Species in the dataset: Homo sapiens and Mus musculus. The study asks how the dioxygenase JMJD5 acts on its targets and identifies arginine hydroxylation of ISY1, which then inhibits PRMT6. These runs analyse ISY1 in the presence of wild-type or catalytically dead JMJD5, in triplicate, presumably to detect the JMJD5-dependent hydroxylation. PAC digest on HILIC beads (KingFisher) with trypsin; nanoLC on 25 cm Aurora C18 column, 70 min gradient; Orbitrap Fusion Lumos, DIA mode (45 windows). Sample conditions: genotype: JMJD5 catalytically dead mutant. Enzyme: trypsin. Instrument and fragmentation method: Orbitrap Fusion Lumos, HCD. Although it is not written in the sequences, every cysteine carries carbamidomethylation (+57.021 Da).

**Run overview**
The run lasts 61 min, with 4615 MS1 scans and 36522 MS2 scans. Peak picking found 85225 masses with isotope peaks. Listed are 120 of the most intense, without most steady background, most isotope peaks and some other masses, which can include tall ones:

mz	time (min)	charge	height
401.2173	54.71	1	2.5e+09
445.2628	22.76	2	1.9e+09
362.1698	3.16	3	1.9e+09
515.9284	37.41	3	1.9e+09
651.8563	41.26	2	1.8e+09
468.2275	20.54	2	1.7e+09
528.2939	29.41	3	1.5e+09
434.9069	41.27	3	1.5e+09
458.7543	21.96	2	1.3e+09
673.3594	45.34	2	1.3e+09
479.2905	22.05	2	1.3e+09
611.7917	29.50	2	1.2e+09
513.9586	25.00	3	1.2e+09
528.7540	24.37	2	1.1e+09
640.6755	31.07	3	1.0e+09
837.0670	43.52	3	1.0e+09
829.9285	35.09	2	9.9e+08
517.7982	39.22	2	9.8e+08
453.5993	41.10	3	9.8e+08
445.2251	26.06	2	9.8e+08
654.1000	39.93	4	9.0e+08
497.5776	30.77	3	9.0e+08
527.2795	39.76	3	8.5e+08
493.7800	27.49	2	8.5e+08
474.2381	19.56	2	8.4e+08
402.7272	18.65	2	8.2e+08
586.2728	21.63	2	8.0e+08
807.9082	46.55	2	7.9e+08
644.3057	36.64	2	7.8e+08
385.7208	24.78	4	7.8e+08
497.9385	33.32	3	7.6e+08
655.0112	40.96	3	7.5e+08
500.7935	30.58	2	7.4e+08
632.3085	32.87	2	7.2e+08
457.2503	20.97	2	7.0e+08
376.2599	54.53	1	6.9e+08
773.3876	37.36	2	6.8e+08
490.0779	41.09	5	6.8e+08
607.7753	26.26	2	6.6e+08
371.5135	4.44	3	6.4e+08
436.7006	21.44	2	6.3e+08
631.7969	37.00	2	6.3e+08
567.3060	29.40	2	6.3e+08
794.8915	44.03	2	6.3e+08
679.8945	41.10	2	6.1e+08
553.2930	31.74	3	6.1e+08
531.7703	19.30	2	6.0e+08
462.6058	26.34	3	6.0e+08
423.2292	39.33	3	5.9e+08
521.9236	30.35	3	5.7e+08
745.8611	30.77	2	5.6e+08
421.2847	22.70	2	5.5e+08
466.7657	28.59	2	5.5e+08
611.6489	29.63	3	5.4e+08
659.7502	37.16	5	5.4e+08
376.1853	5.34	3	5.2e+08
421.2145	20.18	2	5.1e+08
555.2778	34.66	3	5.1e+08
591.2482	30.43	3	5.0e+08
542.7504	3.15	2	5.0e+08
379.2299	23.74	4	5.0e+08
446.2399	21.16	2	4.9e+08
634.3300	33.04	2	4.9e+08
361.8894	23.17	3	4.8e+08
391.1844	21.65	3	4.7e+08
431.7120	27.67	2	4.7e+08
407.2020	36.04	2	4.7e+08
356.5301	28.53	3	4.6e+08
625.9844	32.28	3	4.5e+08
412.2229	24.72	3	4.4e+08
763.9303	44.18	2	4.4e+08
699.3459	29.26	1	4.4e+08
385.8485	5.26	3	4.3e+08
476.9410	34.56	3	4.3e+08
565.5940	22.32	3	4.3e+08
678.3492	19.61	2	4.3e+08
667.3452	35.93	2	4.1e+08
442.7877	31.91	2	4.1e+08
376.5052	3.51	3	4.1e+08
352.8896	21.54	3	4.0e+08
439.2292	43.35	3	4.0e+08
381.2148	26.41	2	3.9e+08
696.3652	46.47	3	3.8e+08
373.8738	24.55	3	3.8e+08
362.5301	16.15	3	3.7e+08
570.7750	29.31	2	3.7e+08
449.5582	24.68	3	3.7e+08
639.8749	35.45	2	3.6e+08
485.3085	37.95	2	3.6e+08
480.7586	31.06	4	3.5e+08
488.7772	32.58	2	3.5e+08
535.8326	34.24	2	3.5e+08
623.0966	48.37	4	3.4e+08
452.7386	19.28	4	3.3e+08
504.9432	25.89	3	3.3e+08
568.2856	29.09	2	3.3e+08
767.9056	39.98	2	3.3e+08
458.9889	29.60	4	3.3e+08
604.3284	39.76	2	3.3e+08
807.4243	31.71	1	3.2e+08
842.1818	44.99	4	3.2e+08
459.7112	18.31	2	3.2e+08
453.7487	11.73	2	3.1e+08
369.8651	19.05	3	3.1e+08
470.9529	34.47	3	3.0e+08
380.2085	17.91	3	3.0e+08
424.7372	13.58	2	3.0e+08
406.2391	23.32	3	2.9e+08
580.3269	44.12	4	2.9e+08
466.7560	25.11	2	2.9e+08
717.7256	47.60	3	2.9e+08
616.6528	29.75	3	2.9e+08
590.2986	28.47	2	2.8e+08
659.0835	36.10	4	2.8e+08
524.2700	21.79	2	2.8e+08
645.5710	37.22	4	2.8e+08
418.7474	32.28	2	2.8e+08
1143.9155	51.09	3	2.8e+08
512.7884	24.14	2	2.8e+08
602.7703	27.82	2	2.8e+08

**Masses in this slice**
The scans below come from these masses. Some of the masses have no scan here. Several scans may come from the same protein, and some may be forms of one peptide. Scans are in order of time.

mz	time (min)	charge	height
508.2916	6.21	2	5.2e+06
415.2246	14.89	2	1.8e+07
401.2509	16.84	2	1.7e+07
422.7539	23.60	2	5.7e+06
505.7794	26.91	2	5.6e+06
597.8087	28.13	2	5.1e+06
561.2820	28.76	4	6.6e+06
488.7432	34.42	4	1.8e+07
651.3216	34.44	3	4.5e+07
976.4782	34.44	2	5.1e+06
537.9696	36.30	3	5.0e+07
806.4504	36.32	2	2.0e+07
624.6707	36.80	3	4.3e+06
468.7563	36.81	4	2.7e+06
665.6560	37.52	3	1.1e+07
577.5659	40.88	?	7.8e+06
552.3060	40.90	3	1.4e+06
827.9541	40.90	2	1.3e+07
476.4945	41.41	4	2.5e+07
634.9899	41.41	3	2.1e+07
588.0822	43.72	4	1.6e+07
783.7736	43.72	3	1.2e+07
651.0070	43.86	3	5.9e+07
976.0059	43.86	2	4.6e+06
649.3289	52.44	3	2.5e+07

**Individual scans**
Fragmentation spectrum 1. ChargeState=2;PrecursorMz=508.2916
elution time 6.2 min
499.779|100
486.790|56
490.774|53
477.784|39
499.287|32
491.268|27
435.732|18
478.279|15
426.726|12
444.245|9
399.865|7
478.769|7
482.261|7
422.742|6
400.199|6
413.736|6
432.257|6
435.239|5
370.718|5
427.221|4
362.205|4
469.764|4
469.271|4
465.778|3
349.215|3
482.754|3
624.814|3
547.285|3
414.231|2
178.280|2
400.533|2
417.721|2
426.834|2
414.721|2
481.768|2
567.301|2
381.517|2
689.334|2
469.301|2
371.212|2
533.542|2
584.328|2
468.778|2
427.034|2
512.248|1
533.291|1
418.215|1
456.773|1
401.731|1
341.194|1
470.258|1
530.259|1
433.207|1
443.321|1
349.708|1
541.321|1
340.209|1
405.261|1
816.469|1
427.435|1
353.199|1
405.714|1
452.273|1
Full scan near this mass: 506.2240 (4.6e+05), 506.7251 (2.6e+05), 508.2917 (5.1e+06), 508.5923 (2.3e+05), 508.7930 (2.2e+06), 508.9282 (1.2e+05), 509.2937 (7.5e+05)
Candidate peptides: {"[+43.0058]-RLRDSLGR": "very weak"}
Source protein: Complex I assembly factor ACAD9, mitochondrial (ACAD9, Q9H845), if the peptide is right
Fragment annotation:
  432.257 y4
  452.273 b3-NH3
  469.301 b3
  499.287 precursor-H2O(2+)
  499.779 precursor-NH3(2+)
  530.259 y5-NH3
  547.285 y5
  567.301 b4-NH3
  584.328 b4
  816.469 y7

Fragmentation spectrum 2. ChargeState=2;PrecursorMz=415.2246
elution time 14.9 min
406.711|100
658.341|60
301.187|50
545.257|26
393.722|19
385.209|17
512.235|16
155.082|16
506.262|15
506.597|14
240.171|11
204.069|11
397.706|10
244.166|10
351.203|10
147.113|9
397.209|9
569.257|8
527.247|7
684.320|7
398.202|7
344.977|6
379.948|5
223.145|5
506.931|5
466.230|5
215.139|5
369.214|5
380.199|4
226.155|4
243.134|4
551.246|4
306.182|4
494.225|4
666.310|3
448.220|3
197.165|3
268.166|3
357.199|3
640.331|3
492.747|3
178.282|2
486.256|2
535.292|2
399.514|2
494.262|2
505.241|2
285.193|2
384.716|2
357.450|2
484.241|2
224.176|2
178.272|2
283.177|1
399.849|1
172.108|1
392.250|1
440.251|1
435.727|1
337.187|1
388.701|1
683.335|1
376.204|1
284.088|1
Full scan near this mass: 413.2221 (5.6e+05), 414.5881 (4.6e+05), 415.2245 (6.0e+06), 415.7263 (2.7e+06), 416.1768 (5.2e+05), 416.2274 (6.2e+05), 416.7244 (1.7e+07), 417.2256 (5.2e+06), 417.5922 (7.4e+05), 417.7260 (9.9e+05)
Candidate peptides: {"[+43.0058]-KLEDGPK": "strong"}
Source protein: Elongation factor 1-alpha 1 (EEF1A1, P68104) (or a close relative)
Fragment annotation:
  147.113 y1
  155.082 int(GP)
  172.108 b1
  215.139 int(LE-CO)
  226.155 y2-H2O
  243.134 int(LE)
  244.166 y2
  268.166 b2-NH3
  283.177 y3-H2O
  285.193 b2
  301.187 y3
  397.209 b3-NH3
  398.202 y4-H2O
  406.711 precursor-NH3(2+)
  512.235 b4-NH3
  527.247 y5-H2O
  545.257 y5
  569.257 b5-NH3
  640.331 y6-H2O
  658.341 y6
  666.310 b6-NH3
  683.335 b6

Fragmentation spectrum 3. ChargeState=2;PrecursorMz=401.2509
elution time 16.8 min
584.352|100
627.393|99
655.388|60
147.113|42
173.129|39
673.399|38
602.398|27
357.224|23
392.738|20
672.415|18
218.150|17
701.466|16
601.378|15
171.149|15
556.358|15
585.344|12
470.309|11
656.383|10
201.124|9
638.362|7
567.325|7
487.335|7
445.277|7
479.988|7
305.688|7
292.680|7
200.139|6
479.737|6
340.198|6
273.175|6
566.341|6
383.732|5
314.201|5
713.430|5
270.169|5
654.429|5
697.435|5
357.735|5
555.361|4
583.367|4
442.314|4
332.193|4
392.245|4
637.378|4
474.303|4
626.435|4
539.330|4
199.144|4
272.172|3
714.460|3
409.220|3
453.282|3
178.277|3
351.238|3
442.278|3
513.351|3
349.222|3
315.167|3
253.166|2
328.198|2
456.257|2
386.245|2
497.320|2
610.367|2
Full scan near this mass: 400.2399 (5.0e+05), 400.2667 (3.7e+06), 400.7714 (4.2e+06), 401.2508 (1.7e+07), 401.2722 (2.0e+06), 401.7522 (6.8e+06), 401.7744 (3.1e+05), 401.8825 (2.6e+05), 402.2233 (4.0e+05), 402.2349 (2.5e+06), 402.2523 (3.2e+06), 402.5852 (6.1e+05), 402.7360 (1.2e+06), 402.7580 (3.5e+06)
Candidate peptides: {"SLRLNAK": "very strong"}
Source protein: HAUS augmin-like complex subunit 3 (HAUS3, Q68CZ6)
Fragment annotation:
  147.113 y1
  173.129 a2
  200.139 y2-H2O
  201.124 b2
  218.150 y2
  292.680 b5(2+)
  315.167 y3-NH3
  328.198 b6(2+)
  332.193 y3
  340.198 b3-NH3
  349.222 y6-NH3(2+)
  357.224 b3
  357.735 y6(2+)
  392.245 precursor-H2O(2+)
  392.738 precursor-NH3(2+)
  442.314 a4
  445.277 y4
  453.282 b4-NH3
  470.309 b4
  497.320 int(LRLN)
  556.358 a5
  566.341 b5-H2O
  567.325 b5-NH3
  584.352 b5
  601.378 y5
  627.393 a6
  637.378 b6-H2O
  638.362 b6-NH3
  655.388 b6
  697.435 y6-NH3
  714.460 y6
Probable second peptide in the scan: VVSRLVK, 2+, precursor 400.77. Ions: b2 199.144, b4 442.278, b5 555.361, y5 602.398, b6 654.429, y6 701.466

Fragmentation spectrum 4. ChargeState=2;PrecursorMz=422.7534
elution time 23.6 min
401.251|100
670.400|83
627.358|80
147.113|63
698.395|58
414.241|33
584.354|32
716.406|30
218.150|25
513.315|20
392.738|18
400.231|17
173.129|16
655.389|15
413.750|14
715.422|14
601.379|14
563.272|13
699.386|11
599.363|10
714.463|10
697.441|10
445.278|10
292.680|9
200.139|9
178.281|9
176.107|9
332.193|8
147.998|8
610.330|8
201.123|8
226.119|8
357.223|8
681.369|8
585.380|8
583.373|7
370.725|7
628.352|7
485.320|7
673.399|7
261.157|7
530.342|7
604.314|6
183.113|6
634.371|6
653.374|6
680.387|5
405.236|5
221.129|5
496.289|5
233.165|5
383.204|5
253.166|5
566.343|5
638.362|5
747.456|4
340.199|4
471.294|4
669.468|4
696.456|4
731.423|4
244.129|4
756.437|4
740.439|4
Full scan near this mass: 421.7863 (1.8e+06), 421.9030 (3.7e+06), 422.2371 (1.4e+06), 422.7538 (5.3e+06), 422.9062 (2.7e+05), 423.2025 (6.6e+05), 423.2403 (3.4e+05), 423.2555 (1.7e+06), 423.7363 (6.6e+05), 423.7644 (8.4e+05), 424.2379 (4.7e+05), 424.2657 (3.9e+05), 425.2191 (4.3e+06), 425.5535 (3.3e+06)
Relative to scan 3, the neutral mass is about 43.00 Da heavier. Recurring here: scan 3's y1, y2, y3, y4, y5 and y6. Shifted by that mass: scan 3's b2 to 244.129, b3 to 400.231, b4 to 513.315, b5 to 627.358, b6 to 698.395.
Candidate peptides: {"[+43.0058]-SLRLNAK": "strong"}
Source protein: HAUS augmin-like complex subunit 3 (HAUS3, Q68CZ6)
Fragment annotation:
  147.113 y1
  200.139 y2-H2O
  201.123 y2-NH3
  218.150 y2
  226.119 b2-H2O
  244.129 b2
  292.680 y5-NH3(2+)
  332.193 y3
  383.204 b3-NH3
  400.231 b3
  413.750 precursor-H2O(2+)
  414.241 precursor-NH3(2+)
  445.278 y4
  485.320 a4
  496.289 b4-NH3
  513.315 b4
  584.354 y5-NH3
  599.363 a5
  601.379 y5
  610.330 b5-NH3
  627.358 b5
  670.400 a6
  680.387 b6-H2O
  681.369 b6-NH3
  697.441 y6-NH3
  698.395 b6
  714.463 y6

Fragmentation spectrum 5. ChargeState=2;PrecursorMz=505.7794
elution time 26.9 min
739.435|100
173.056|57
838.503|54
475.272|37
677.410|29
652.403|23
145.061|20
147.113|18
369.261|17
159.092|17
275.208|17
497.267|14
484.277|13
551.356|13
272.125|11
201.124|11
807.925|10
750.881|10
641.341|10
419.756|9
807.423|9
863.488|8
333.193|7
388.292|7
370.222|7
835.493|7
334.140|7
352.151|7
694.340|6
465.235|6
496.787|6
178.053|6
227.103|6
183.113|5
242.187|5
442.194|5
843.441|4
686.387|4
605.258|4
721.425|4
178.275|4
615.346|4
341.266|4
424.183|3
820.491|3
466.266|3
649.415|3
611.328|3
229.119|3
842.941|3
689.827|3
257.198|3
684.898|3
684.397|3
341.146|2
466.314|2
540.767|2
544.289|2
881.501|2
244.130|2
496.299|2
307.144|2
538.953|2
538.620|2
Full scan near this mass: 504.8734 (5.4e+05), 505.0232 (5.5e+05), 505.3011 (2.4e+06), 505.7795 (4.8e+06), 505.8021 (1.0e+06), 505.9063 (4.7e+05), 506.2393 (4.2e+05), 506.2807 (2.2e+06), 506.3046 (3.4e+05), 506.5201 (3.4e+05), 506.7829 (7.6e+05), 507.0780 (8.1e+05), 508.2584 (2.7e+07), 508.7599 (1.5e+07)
Candidate peptides: {"[+43.0058]-EVSTYIKK": "strong"}
Source protein: Elongation factor 1-alpha 1 (EEF1A1, P68104) (or a close relative)
Fragment annotation:
  145.061 a1
  147.113 y1
  173.056 b1
  242.187 int(IK)
  244.130 a2
  257.198 y2-H2O
  272.125 b2
  275.208 y2
  334.140 int(STY-H2O)
  341.146 b3-H2O
  352.151 int(STY)
  370.222 y6(2+)
  388.292 y3
  419.756 y7(2+)
  442.194 b4-H2O
  465.235 int(STYI)
  497.267 precursor-NH3(2+)
  551.356 y4
  605.258 b5-H2O
  652.403 y5
  721.425 y6-H2O
  739.435 y6
  820.491 y7-H2O
  838.503 y7

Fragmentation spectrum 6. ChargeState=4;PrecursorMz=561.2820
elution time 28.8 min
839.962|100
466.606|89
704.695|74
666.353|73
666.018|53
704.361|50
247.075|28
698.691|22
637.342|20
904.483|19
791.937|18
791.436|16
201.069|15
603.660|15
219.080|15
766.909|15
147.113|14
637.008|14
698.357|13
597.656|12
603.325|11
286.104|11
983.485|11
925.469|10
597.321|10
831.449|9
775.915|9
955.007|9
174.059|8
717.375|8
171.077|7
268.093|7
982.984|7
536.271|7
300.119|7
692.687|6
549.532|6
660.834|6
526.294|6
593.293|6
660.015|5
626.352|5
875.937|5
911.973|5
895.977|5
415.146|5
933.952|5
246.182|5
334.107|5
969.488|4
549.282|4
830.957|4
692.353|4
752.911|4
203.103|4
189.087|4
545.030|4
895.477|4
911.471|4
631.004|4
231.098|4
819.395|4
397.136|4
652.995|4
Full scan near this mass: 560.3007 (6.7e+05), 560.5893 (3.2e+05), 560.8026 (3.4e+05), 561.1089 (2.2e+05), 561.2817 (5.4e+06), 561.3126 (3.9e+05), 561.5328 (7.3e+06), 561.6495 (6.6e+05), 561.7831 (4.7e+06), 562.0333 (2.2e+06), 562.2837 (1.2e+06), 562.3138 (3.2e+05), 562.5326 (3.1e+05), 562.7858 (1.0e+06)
Candidate peptides: {"MDSTEPPYSQK[+42.0470]RYEEIVK": "very weak"}
Source protein: Elongation factor 1-alpha 1 (EEF1A1, P68104) (or a close relative), if the peptide is right
Fragment annotation:
  147.113 y1
  219.080 a2
  246.182 y2
  247.075 b2
  334.107 b3
  603.325 y14(3+)
  603.660 y14(3+) isotope
  637.008 y15(3+)
  637.342 y15(3+) isotope
  666.018 y16(3+)
  666.353 y16(3+) isotope
  704.361 y17(3+)
  704.695 y17(3+) isotope
  791.436 y12(2+)
  791.937 y12(2+) isotope
  830.957 y13-H2O(2+)
  831.449 y13-NH3(2+)
  839.962 y13(2+)
  895.477 y14-H2O(2+)
  895.977 y14-NH3(2+)
  904.483 y14(2+)
  955.007 y15(2+)

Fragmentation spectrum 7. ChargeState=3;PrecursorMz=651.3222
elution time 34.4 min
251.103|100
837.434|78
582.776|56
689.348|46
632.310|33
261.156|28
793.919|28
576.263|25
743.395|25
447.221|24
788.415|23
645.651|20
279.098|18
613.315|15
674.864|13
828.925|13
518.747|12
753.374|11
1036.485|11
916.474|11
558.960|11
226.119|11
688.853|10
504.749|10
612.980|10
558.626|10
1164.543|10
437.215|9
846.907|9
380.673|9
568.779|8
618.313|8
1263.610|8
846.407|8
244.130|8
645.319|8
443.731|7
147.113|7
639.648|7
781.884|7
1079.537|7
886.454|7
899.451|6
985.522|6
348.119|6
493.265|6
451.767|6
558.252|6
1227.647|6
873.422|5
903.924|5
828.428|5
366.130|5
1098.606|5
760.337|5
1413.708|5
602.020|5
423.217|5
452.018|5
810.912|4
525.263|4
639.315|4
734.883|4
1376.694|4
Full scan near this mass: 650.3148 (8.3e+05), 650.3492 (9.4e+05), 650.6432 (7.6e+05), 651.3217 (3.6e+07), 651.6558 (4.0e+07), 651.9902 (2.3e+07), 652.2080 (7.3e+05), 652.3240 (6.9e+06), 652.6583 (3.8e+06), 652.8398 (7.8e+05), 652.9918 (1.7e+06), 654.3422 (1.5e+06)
Candidate peptides: {"DYSTHRLYQVLEGENK": "very strong"}
Source protein: HAUS augmin-like complex subunit 3 (HAUS3, Q68CZ6)
Fragment annotation:
  147.113 y1
  244.130 y2-NH3
  251.103 a2
  261.156 y2
  279.098 b2
  348.119 b3-H2O
  366.130 b3
  380.673 b6(2+)
  437.215 b7(2+)
  447.221 y4
  518.747 b8(2+)
  558.252 y5-H2O
  558.626 y14(3+)
  558.960 y14(3+) isotope
  576.263 y5
  582.776 b9(2+)
  612.980 y15(3+)
  613.315 y15(3+) isotope
  632.310 b10(2+)
  645.319 precursor-H2O(3+)
  645.651 precursor-NH3(3+)
  674.864 y11(2+)
  688.853 b11(2+)
  689.348 y6
  734.883 y12-NH3(2+)
  743.395 y12(2+)
  753.374 b12(2+)
  760.337 b6
  781.884 b13(2+)
  788.415 y7
  793.919 y13(2+)
  828.428 y14-H2O(2+)
  828.925 y14-NH3(2+)
  837.434 y14(2+)
  846.407 b14(2+)
  846.907 b14(2+) isotope
  873.422 b7
  899.451 y8-NH3
  916.474 y8
  1036.485 b8
  1079.537 y9
  1164.543 b9
  1263.610 b10
  1376.694 b11

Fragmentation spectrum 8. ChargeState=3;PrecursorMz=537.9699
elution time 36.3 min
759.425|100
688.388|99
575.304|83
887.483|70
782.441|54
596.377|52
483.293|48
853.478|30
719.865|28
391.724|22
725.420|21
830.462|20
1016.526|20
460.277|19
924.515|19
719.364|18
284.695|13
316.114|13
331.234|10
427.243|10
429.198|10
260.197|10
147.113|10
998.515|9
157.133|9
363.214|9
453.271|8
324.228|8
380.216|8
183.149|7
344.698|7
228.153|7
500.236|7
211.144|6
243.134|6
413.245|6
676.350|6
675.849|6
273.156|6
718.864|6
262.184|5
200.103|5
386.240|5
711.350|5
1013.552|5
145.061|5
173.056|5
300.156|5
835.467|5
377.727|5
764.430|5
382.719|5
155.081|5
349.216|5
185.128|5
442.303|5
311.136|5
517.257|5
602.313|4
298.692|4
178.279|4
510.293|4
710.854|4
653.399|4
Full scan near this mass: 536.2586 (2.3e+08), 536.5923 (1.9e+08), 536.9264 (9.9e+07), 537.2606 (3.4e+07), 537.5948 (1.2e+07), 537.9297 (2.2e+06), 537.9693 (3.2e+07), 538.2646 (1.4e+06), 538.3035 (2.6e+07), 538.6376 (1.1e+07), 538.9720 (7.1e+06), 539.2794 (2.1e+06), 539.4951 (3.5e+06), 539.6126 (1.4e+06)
Candidate peptides: {"SGKPILEGAALDEALK": "very strong"}
Source protein: HAUS augmin-like complex subunit 3 (HAUS3, Q68CZ6)
Fragment annotation:
  145.061 b2
  147.113 y1
  157.133 int(AL-CO)
  183.149 int(PI-CO)
  185.128 int(AL)
  200.103 int(GAA)
  211.144 int(PI)
  243.134 int(LE)
  260.197 y2
  273.156 b3
  298.692 b6(2+)
  300.156 int(LEG)
  316.114 int(DEA)
  324.228 int(PIL)
  331.234 y3
  344.698 y6(2+)
  363.214 b7(2+)
  380.216 y7(2+)
  382.719 b8-H2O(2+)
  391.724 b8(2+)
  427.243 b9(2+)
  429.198 int(ALDE)
  453.271 int(PILE)
  460.277 y4
  483.293 b5
  510.293 b11-H2O(2+)
  575.304 y5
  596.377 b6
  688.388 y6
  725.420 b7
  759.425 y7
  764.430 b8-H2O
  782.441 b8
  830.462 y8
  835.467 b9-H2O
  853.478 b9
  887.483 y9
  924.515 b10
  998.515 y10-H2O
  1016.526 y10

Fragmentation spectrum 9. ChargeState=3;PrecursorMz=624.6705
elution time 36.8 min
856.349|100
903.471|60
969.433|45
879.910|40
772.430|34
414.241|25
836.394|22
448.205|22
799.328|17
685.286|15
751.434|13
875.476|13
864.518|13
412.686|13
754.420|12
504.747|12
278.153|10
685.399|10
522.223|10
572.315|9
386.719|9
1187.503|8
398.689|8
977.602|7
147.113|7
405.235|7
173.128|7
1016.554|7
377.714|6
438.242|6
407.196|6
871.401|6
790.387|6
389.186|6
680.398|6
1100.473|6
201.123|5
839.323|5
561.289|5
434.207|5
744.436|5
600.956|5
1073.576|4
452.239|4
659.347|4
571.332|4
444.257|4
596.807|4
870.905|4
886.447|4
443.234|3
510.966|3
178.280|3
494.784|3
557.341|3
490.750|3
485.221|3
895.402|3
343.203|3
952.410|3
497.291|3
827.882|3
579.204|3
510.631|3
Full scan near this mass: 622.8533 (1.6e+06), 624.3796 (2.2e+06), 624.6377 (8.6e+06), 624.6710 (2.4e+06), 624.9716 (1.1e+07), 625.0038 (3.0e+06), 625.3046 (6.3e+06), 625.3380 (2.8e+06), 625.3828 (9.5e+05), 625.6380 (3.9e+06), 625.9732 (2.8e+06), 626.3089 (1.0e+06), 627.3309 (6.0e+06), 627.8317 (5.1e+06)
Candidate peptides: {"N[+0.9840]GQTREHALLAYTLGVK": "strong"}
Source protein: Elongation factor 1-alpha 1 (EEF1A1, P68104) (or a close relative)
Fragment annotation:
  147.113 y1
  412.686 b7(2+)
  448.205 b8(2+)
  504.747 b9(2+)
  561.289 b10(2+)
  596.807 b11(2+)
  680.398 y6
  751.434 y7
  864.518 y8
  895.402 b8
  977.602 y9

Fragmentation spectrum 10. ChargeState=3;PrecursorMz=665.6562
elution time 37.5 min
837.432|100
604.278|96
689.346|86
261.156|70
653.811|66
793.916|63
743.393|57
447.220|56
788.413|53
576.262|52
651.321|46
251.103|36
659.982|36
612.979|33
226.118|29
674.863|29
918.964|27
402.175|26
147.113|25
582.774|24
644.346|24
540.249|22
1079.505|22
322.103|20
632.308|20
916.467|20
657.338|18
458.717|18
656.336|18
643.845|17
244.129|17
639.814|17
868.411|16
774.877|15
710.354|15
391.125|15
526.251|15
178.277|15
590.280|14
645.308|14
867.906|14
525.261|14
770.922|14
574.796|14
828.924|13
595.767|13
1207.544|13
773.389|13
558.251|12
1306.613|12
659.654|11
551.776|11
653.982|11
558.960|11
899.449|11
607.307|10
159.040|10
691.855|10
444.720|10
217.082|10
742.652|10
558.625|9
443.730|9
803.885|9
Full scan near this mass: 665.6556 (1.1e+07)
Compared with scan 7, the neutral mass is about 43.00 Da heavier. Recurring here: that scan's y7, y8, y11(2+), y12(2+), y13(2+), y14(2+), y14(3+) and y15(3+). Moved by the same mass, divided by the ion's charge: scan 7's b2 to 322.103, b6(2+) to 402.175, b7(2+) to 458.717, b8(2+) to 540.249, b9 to 1207.544.
Candidate peptides: {"[+43.0058]-DYSTHRLYQVLEGENK": "strong"}
Source protein: HAUS augmin-like complex subunit 3 (HAUS3, Q68CZ6)
Fragment annotation:
  147.113 y1
  159.040 b1
  244.129 y2-NH3
  251.103 int(YS)
  261.156 y2
  322.103 b2
  391.125 b3-H2O
  402.175 b6(2+)
  447.220 y4
  458.717 b7(2+)
  540.249 b8(2+)
  558.251 y5-H2O
  558.625 y14(3+)
  558.960 y14(3+) isotope
  576.262 y5
  595.767 b9-NH3(2+)
  604.278 b9(2+)
  612.979 y15(3+)
  653.811 b10(2+)
  659.654 precursor-H2O(3+)
  659.982 precursor-NH3(3+)
  674.863 y11(2+)
  689.346 y6
  710.354 b11(2+)
  743.393 y12(2+)
  774.877 b12(2+)
  788.413 y7
  793.916 y13(2+)
  828.924 y14-NH3(2+)
  837.432 y14(2+)
  867.906 b14(2+)
  868.411 b14(2+) isotope
  899.449 y8-NH3
  916.467 y8
  918.964 y15(2+)
  1207.544 b9
  1306.613 b10

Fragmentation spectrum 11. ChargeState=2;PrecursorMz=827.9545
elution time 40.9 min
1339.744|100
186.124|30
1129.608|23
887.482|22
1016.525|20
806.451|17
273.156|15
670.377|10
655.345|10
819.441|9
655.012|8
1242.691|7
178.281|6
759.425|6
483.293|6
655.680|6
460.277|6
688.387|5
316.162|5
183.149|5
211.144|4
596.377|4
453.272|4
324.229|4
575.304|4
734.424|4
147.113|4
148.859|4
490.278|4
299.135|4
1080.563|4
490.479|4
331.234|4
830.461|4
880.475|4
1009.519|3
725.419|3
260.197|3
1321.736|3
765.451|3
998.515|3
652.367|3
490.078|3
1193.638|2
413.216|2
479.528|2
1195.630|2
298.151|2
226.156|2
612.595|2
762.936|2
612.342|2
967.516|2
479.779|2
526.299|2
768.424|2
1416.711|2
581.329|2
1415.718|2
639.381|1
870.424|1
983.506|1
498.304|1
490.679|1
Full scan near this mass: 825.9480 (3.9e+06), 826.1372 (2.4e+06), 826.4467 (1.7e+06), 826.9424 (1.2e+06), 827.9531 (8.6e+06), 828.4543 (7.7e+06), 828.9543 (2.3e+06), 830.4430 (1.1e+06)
Compared with scan 8, this peptide measures about 43.01 Da heavier. Shared peaks include scan 8's y3, y4, y5, y6, y7, y8, y9 and y10. Moved by the same mass: scan 8's b3 to 316.162, b5 to 526.299, b6 to 639.381, b7 to 768.424, b10 to 967.516.
Candidate peptides: {"[+43.0058]-SGKPILEGAALDEALK": "strong"}
Source protein: HAUS augmin-like complex subunit 3 (HAUS3, Q68CZ6)
Fragment annotation:
  147.113 y1
  183.149 int(PI-CO)
  186.124 int(GK)
  211.144 int(PI)
  226.156 int(KP)
  260.197 y2
  298.151 b3-H2O
  299.135 b3-NH3
  316.162 b3
  324.229 int(PIL)
  331.234 y3
  413.216 b4
  453.272 int(PILE)
  460.277 y4
  498.304 a5
  526.299 b5
  575.304 y5
  581.329 int(PILEGA)
  639.381 b6
  670.377 y13(2+)
  688.387 y6
  725.419 y14-H2O(2+)
  734.424 y14(2+)
  759.425 y7
  762.936 y15(2+)
  768.424 b7
  819.441 precursor-NH3(2+)
  830.461 y8
  887.482 y9
  967.516 b10
  998.515 y10-H2O
  1016.525 y10
  1129.608 y11
  1195.630 b12
  1242.691 y12
  1321.736 y13-H2O
  1339.744 y13

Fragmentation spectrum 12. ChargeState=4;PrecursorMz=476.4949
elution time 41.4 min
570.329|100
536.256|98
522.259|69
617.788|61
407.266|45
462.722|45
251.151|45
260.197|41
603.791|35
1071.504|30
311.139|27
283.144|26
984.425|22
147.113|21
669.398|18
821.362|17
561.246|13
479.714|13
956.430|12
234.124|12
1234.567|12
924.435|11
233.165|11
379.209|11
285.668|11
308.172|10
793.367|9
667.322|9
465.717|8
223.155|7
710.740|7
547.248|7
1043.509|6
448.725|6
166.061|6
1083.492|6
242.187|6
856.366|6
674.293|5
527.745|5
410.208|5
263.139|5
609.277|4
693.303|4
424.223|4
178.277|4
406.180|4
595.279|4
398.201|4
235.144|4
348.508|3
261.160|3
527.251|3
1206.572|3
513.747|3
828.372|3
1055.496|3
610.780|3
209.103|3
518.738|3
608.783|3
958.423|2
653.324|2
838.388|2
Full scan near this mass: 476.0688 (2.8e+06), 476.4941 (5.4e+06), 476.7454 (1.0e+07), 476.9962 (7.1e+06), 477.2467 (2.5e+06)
Candidate peptides: {"LHQMEREFYVYFLK": "very strong"}
Source protein: HAUS augmin-like complex subunit 3 (HAUS3, Q68CZ6)
Fragment annotation:
  147.113 y1
  223.155 a2
  233.165 int(FL-CO)
  235.144 int(YV-CO)
  242.187 y2-H2O
  251.151 b2
  260.197 y2
  261.160 int(FL)
  263.139 int(YV)
  283.144 int(FY-CO)
  285.668 y4(2+)
  311.139 int(FY)
  379.209 b3
  398.201 b6(2+)
  407.266 y3
  410.208 int(FYV)
  424.223 int(YFL)
  462.722 b7(2+)
  527.251 b8-H2O(2+)
  527.745 b8-NH3(2+)
  536.256 b8(2+)
  570.329 y4
  608.783 b9-H2O(2+)
  609.277 b9-NH3(2+)
  617.788 b9(2+)
  667.322 b10(2+)
  669.398 y5
  924.435 b7
  1043.509 a8
  1071.504 b8
  1206.572 a9
  1234.567 b9

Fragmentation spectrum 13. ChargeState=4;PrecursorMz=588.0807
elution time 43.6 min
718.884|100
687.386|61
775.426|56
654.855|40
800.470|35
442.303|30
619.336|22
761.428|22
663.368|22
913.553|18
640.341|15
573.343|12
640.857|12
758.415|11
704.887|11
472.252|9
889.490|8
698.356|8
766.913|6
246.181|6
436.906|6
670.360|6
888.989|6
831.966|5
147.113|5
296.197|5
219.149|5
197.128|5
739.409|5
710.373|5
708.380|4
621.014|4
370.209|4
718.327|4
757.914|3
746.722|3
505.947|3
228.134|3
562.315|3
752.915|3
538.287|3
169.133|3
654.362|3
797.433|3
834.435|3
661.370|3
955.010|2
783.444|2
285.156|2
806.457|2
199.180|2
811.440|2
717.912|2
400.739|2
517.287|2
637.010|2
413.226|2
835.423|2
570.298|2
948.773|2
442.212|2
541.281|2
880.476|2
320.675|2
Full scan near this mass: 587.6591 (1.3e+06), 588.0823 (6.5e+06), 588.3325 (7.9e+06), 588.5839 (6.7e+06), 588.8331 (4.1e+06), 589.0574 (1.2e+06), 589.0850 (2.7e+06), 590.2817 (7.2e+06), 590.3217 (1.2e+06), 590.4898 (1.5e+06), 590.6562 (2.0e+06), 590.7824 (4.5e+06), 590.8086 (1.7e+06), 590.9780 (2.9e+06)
Candidate peptides: {"DRSLPAVVRENAQLLNMPVVK": "very strong"}
Source protein: HAUS augmin-like complex subunit 3 (HAUS3, Q68CZ6)
Fragment annotation:
  147.113 y1
  169.133 int(PV-CO)
  197.128 int(PV)
  228.134 int(LN)
  246.181 y2
  285.156 b5(2+)
  296.197 int(PVV)
  320.675 b6(2+)
  370.209 b7(2+)
  400.739 y7(2+)
  413.226 b11(3+)
  436.906 b12(3+)
  442.212 int(NMPV)
  442.303 y4
  472.252 b4
  517.287 b14(3+)
  562.315 b10(2+)
  573.343 y5
  619.336 b11(2+)
  640.341 b6
  654.855 b12(2+)
  670.360 y6-NH3
  687.386 y6
  710.373 b13-NH3(2+)
  718.884 b13(2+)
  739.409 b7
  766.913 b14-NH3(2+)
  775.426 b14(2+)
  783.444 y7-NH3
  800.470 y7
  831.966 b15(2+)
  880.476 b16-NH3(2+)
  888.989 b16(2+)
  889.490 b16(2+) isotope
  913.553 y8

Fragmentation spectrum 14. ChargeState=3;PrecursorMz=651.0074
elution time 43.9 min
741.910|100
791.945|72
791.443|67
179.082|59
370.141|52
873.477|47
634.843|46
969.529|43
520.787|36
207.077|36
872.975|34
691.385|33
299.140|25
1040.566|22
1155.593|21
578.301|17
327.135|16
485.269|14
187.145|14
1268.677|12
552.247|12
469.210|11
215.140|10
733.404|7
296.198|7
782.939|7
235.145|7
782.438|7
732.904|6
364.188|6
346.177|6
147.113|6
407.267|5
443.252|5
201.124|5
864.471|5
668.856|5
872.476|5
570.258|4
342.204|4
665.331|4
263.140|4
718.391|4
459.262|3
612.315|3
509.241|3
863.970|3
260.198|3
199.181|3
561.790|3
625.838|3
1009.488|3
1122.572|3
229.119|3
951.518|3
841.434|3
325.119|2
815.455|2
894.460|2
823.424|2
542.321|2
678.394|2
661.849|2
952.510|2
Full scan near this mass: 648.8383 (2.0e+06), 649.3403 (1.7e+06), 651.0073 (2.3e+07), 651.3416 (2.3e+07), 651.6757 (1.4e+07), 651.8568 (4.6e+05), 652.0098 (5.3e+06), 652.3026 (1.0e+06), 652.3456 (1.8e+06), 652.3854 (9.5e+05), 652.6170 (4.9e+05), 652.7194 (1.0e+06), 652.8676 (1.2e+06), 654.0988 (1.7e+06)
Candidate peptides: {"[+43.0058]-YYVTIIDAPGHRDFIK": "strong"}
Source protein: Elongation factor 1-alpha 1 (EEF1A1, P68104) (or a close relative)
Fragment annotation:
  147.113 y1
  179.082 a1
  187.145 int(TI-CO)
  201.124 int(VT)
  207.077 b1
  215.140 int(TI)
  229.119 int(ID)
  235.145 int(YV-CO)
  260.198 y2
  263.140 int(YV)
  342.204 int(IID)
  346.177 int(YVT-H2O)
  364.188 int(YVT)
  370.141 b2
  407.267 y3
  443.252 int(TIID)
  469.210 b3
  485.269 y8(2+)
  520.787 y9(2+)
  552.247 b4-H2O
  570.258 b4
  578.301 y10(2+)
  625.838 y11-H2O(2+)
  634.843 y11(2+)
  665.331 b5-H2O
  678.394 y5
  691.385 y12(2+)
  732.904 y13-H2O(2+)
  733.404 y13-H2O(2+) isotope
  741.910 y13(2+)
  782.438 y14-H2O(2+)
  782.939 y14-H2O(2+) isotope
  791.443 y14(2+)
  791.945 y14(2+) isotope
  815.455 y6
  863.970 y15-H2O(2+)
  864.471 y15-H2O(2+) isotope
  872.476 y7
  872.975 y15(2+)
  873.477 y15(2+) isotope
  951.518 y8-H2O
  952.510 y8-NH3
  969.529 y8
  1040.566 y9
  1155.593 y10
  1268.677 y11

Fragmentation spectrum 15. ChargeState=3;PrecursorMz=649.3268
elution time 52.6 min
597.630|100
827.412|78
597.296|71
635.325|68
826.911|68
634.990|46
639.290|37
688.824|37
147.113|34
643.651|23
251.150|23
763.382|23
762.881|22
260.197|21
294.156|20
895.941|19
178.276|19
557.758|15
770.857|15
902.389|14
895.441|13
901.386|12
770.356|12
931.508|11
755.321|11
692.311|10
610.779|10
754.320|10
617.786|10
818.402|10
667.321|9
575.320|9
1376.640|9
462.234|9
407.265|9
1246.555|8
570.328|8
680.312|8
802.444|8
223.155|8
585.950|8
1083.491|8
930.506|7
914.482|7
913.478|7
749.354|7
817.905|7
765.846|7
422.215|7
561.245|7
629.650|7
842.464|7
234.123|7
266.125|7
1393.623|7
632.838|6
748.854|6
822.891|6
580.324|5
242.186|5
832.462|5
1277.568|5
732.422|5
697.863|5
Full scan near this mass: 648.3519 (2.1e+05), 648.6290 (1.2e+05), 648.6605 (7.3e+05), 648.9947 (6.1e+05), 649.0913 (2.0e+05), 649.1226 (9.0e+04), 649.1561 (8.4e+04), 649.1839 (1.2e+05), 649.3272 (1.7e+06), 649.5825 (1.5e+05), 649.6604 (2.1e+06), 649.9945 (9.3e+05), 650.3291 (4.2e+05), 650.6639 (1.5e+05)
Relative to scan 12, this peptide measures about 43.01 Da heavier. Recurring here: scan 12's y1, y2, y3 and y4. Moved by the same mass, divided by the ion's charge: scan 12's b2 to 294.156, b3 to 422.215, b8(2+) to 557.758, b9 to 1277.568, b9(2+) to 639.290.
Candidate peptides: {"[+43.0058]-LHQMEREFYVYFLK": "moderate"}
Source protein: HAUS augmin-like complex subunit 3 (HAUS3, Q68CZ6), if the peptide is right
Fragment annotation:
  147.113 y1
  242.186 y2-H2O
  260.197 y2
  294.156 b2
  407.265 y3
  422.215 b3
  557.758 b8(2+)
  570.328 y4
  597.296 y13(3+)
  597.630 y13(3+) isotope
  632.838 y9(2+)
  639.290 b9(2+)
  643.651 precursor-NH3(3+)
  680.312 b10-NH3(2+)
  688.824 b10(2+)
  762.881 y11(2+)
  763.382 y11(2+) isotope
  770.356 b11(2+)
  770.857 b11(2+) isotope
  817.905 y12-H2O(2+)
  818.402 y12-NH3(2+)
  826.911 y12(2+)
  827.412 y12(2+) isotope
  832.462 y6
  895.441 y13(2+)
  895.941 y13(2+) isotope
  1277.568 b9
  1376.640 b10

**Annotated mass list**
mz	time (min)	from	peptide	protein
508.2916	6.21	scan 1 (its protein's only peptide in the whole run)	[+43.0058]-RLRDSLGR (only a guess)	ACAD9, if the peptide is right (rests on one peptide)
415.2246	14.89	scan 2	[+43.0058]-KLEDGPK	EEF1A1 (or a close relative)
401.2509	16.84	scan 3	SLRLNAK	HAUS3
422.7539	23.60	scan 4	[+43.0058]-SLRLNAK	HAUS3
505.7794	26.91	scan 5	[+43.0058]-EVSTYIKK	EEF1A1 (or a close relative)
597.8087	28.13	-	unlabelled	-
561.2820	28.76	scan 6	MDSTEPPYSQK[+42.0470]RYEEIVK (only a guess)	EEF1A1 (or a close relative), if the peptide is right
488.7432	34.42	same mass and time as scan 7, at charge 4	DYSTHRLYQVLEGENK	HAUS3
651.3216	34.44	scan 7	DYSTHRLYQVLEGENK	HAUS3
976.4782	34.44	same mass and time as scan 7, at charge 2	DYSTHRLYQVLEGENK	HAUS3
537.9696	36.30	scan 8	SGKPILEGAALDEALK	HAUS3
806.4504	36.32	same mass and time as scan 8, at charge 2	SGKPILEGAALDEALK	HAUS3
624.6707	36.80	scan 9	N[+0.9840]GQTREHALLAYTLGVK	EEF1A1 (or a close relative)
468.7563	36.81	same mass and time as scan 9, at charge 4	N[+0.9840]GQTREHALLAYTLGVK	EEF1A1 (or a close relative)
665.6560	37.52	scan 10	[+43.0058]-DYSTHRLYQVLEGENK	HAUS3
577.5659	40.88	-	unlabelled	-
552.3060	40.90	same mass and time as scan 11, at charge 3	[+43.0058]-SGKPILEGAALDEALK	HAUS3
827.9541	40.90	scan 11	[+43.0058]-SGKPILEGAALDEALK	HAUS3
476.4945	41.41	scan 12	LHQMEREFYVYFLK	HAUS3
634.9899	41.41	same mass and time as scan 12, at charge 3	LHQMEREFYVYFLK	HAUS3
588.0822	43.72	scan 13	DRSLPAVVRENAQLLNMPVVK	HAUS3
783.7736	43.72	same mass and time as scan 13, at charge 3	DRSLPAVVRENAQLLNMPVVK	HAUS3
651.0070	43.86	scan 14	[+43.0058]-YYVTIIDAPGHRDFIK	EEF1A1 (or a close relative)
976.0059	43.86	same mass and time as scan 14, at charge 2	[+43.0058]-YYVTIIDAPGHRDFIK	EEF1A1 (or a close relative)
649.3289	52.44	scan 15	[+43.0058]-LHQMEREFYVYFLK (uncertain)	HAUS3, if the peptide is right

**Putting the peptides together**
- Scans 2, 5, 9 and 14: 4 peptides of Elongation factor 1-alpha 1 (EEF1A1, P68104). These scans cover residues 85-100, 130-146, 173-180 and 386-392 of its 462 residues. Each could also come from a close relative. Scan 6 may belong here too.
- Scans 3, 4, 7, 8, 10, 11, 12 and 13: 5 peptides of HAUS augmin-like complex subunit 3 (HAUS3, Q68CZ6). These scans cover residues 67-82, 134-140, 333-353, 445-460 and 565-578 of its 603 residues. Scan 15 may belong here too.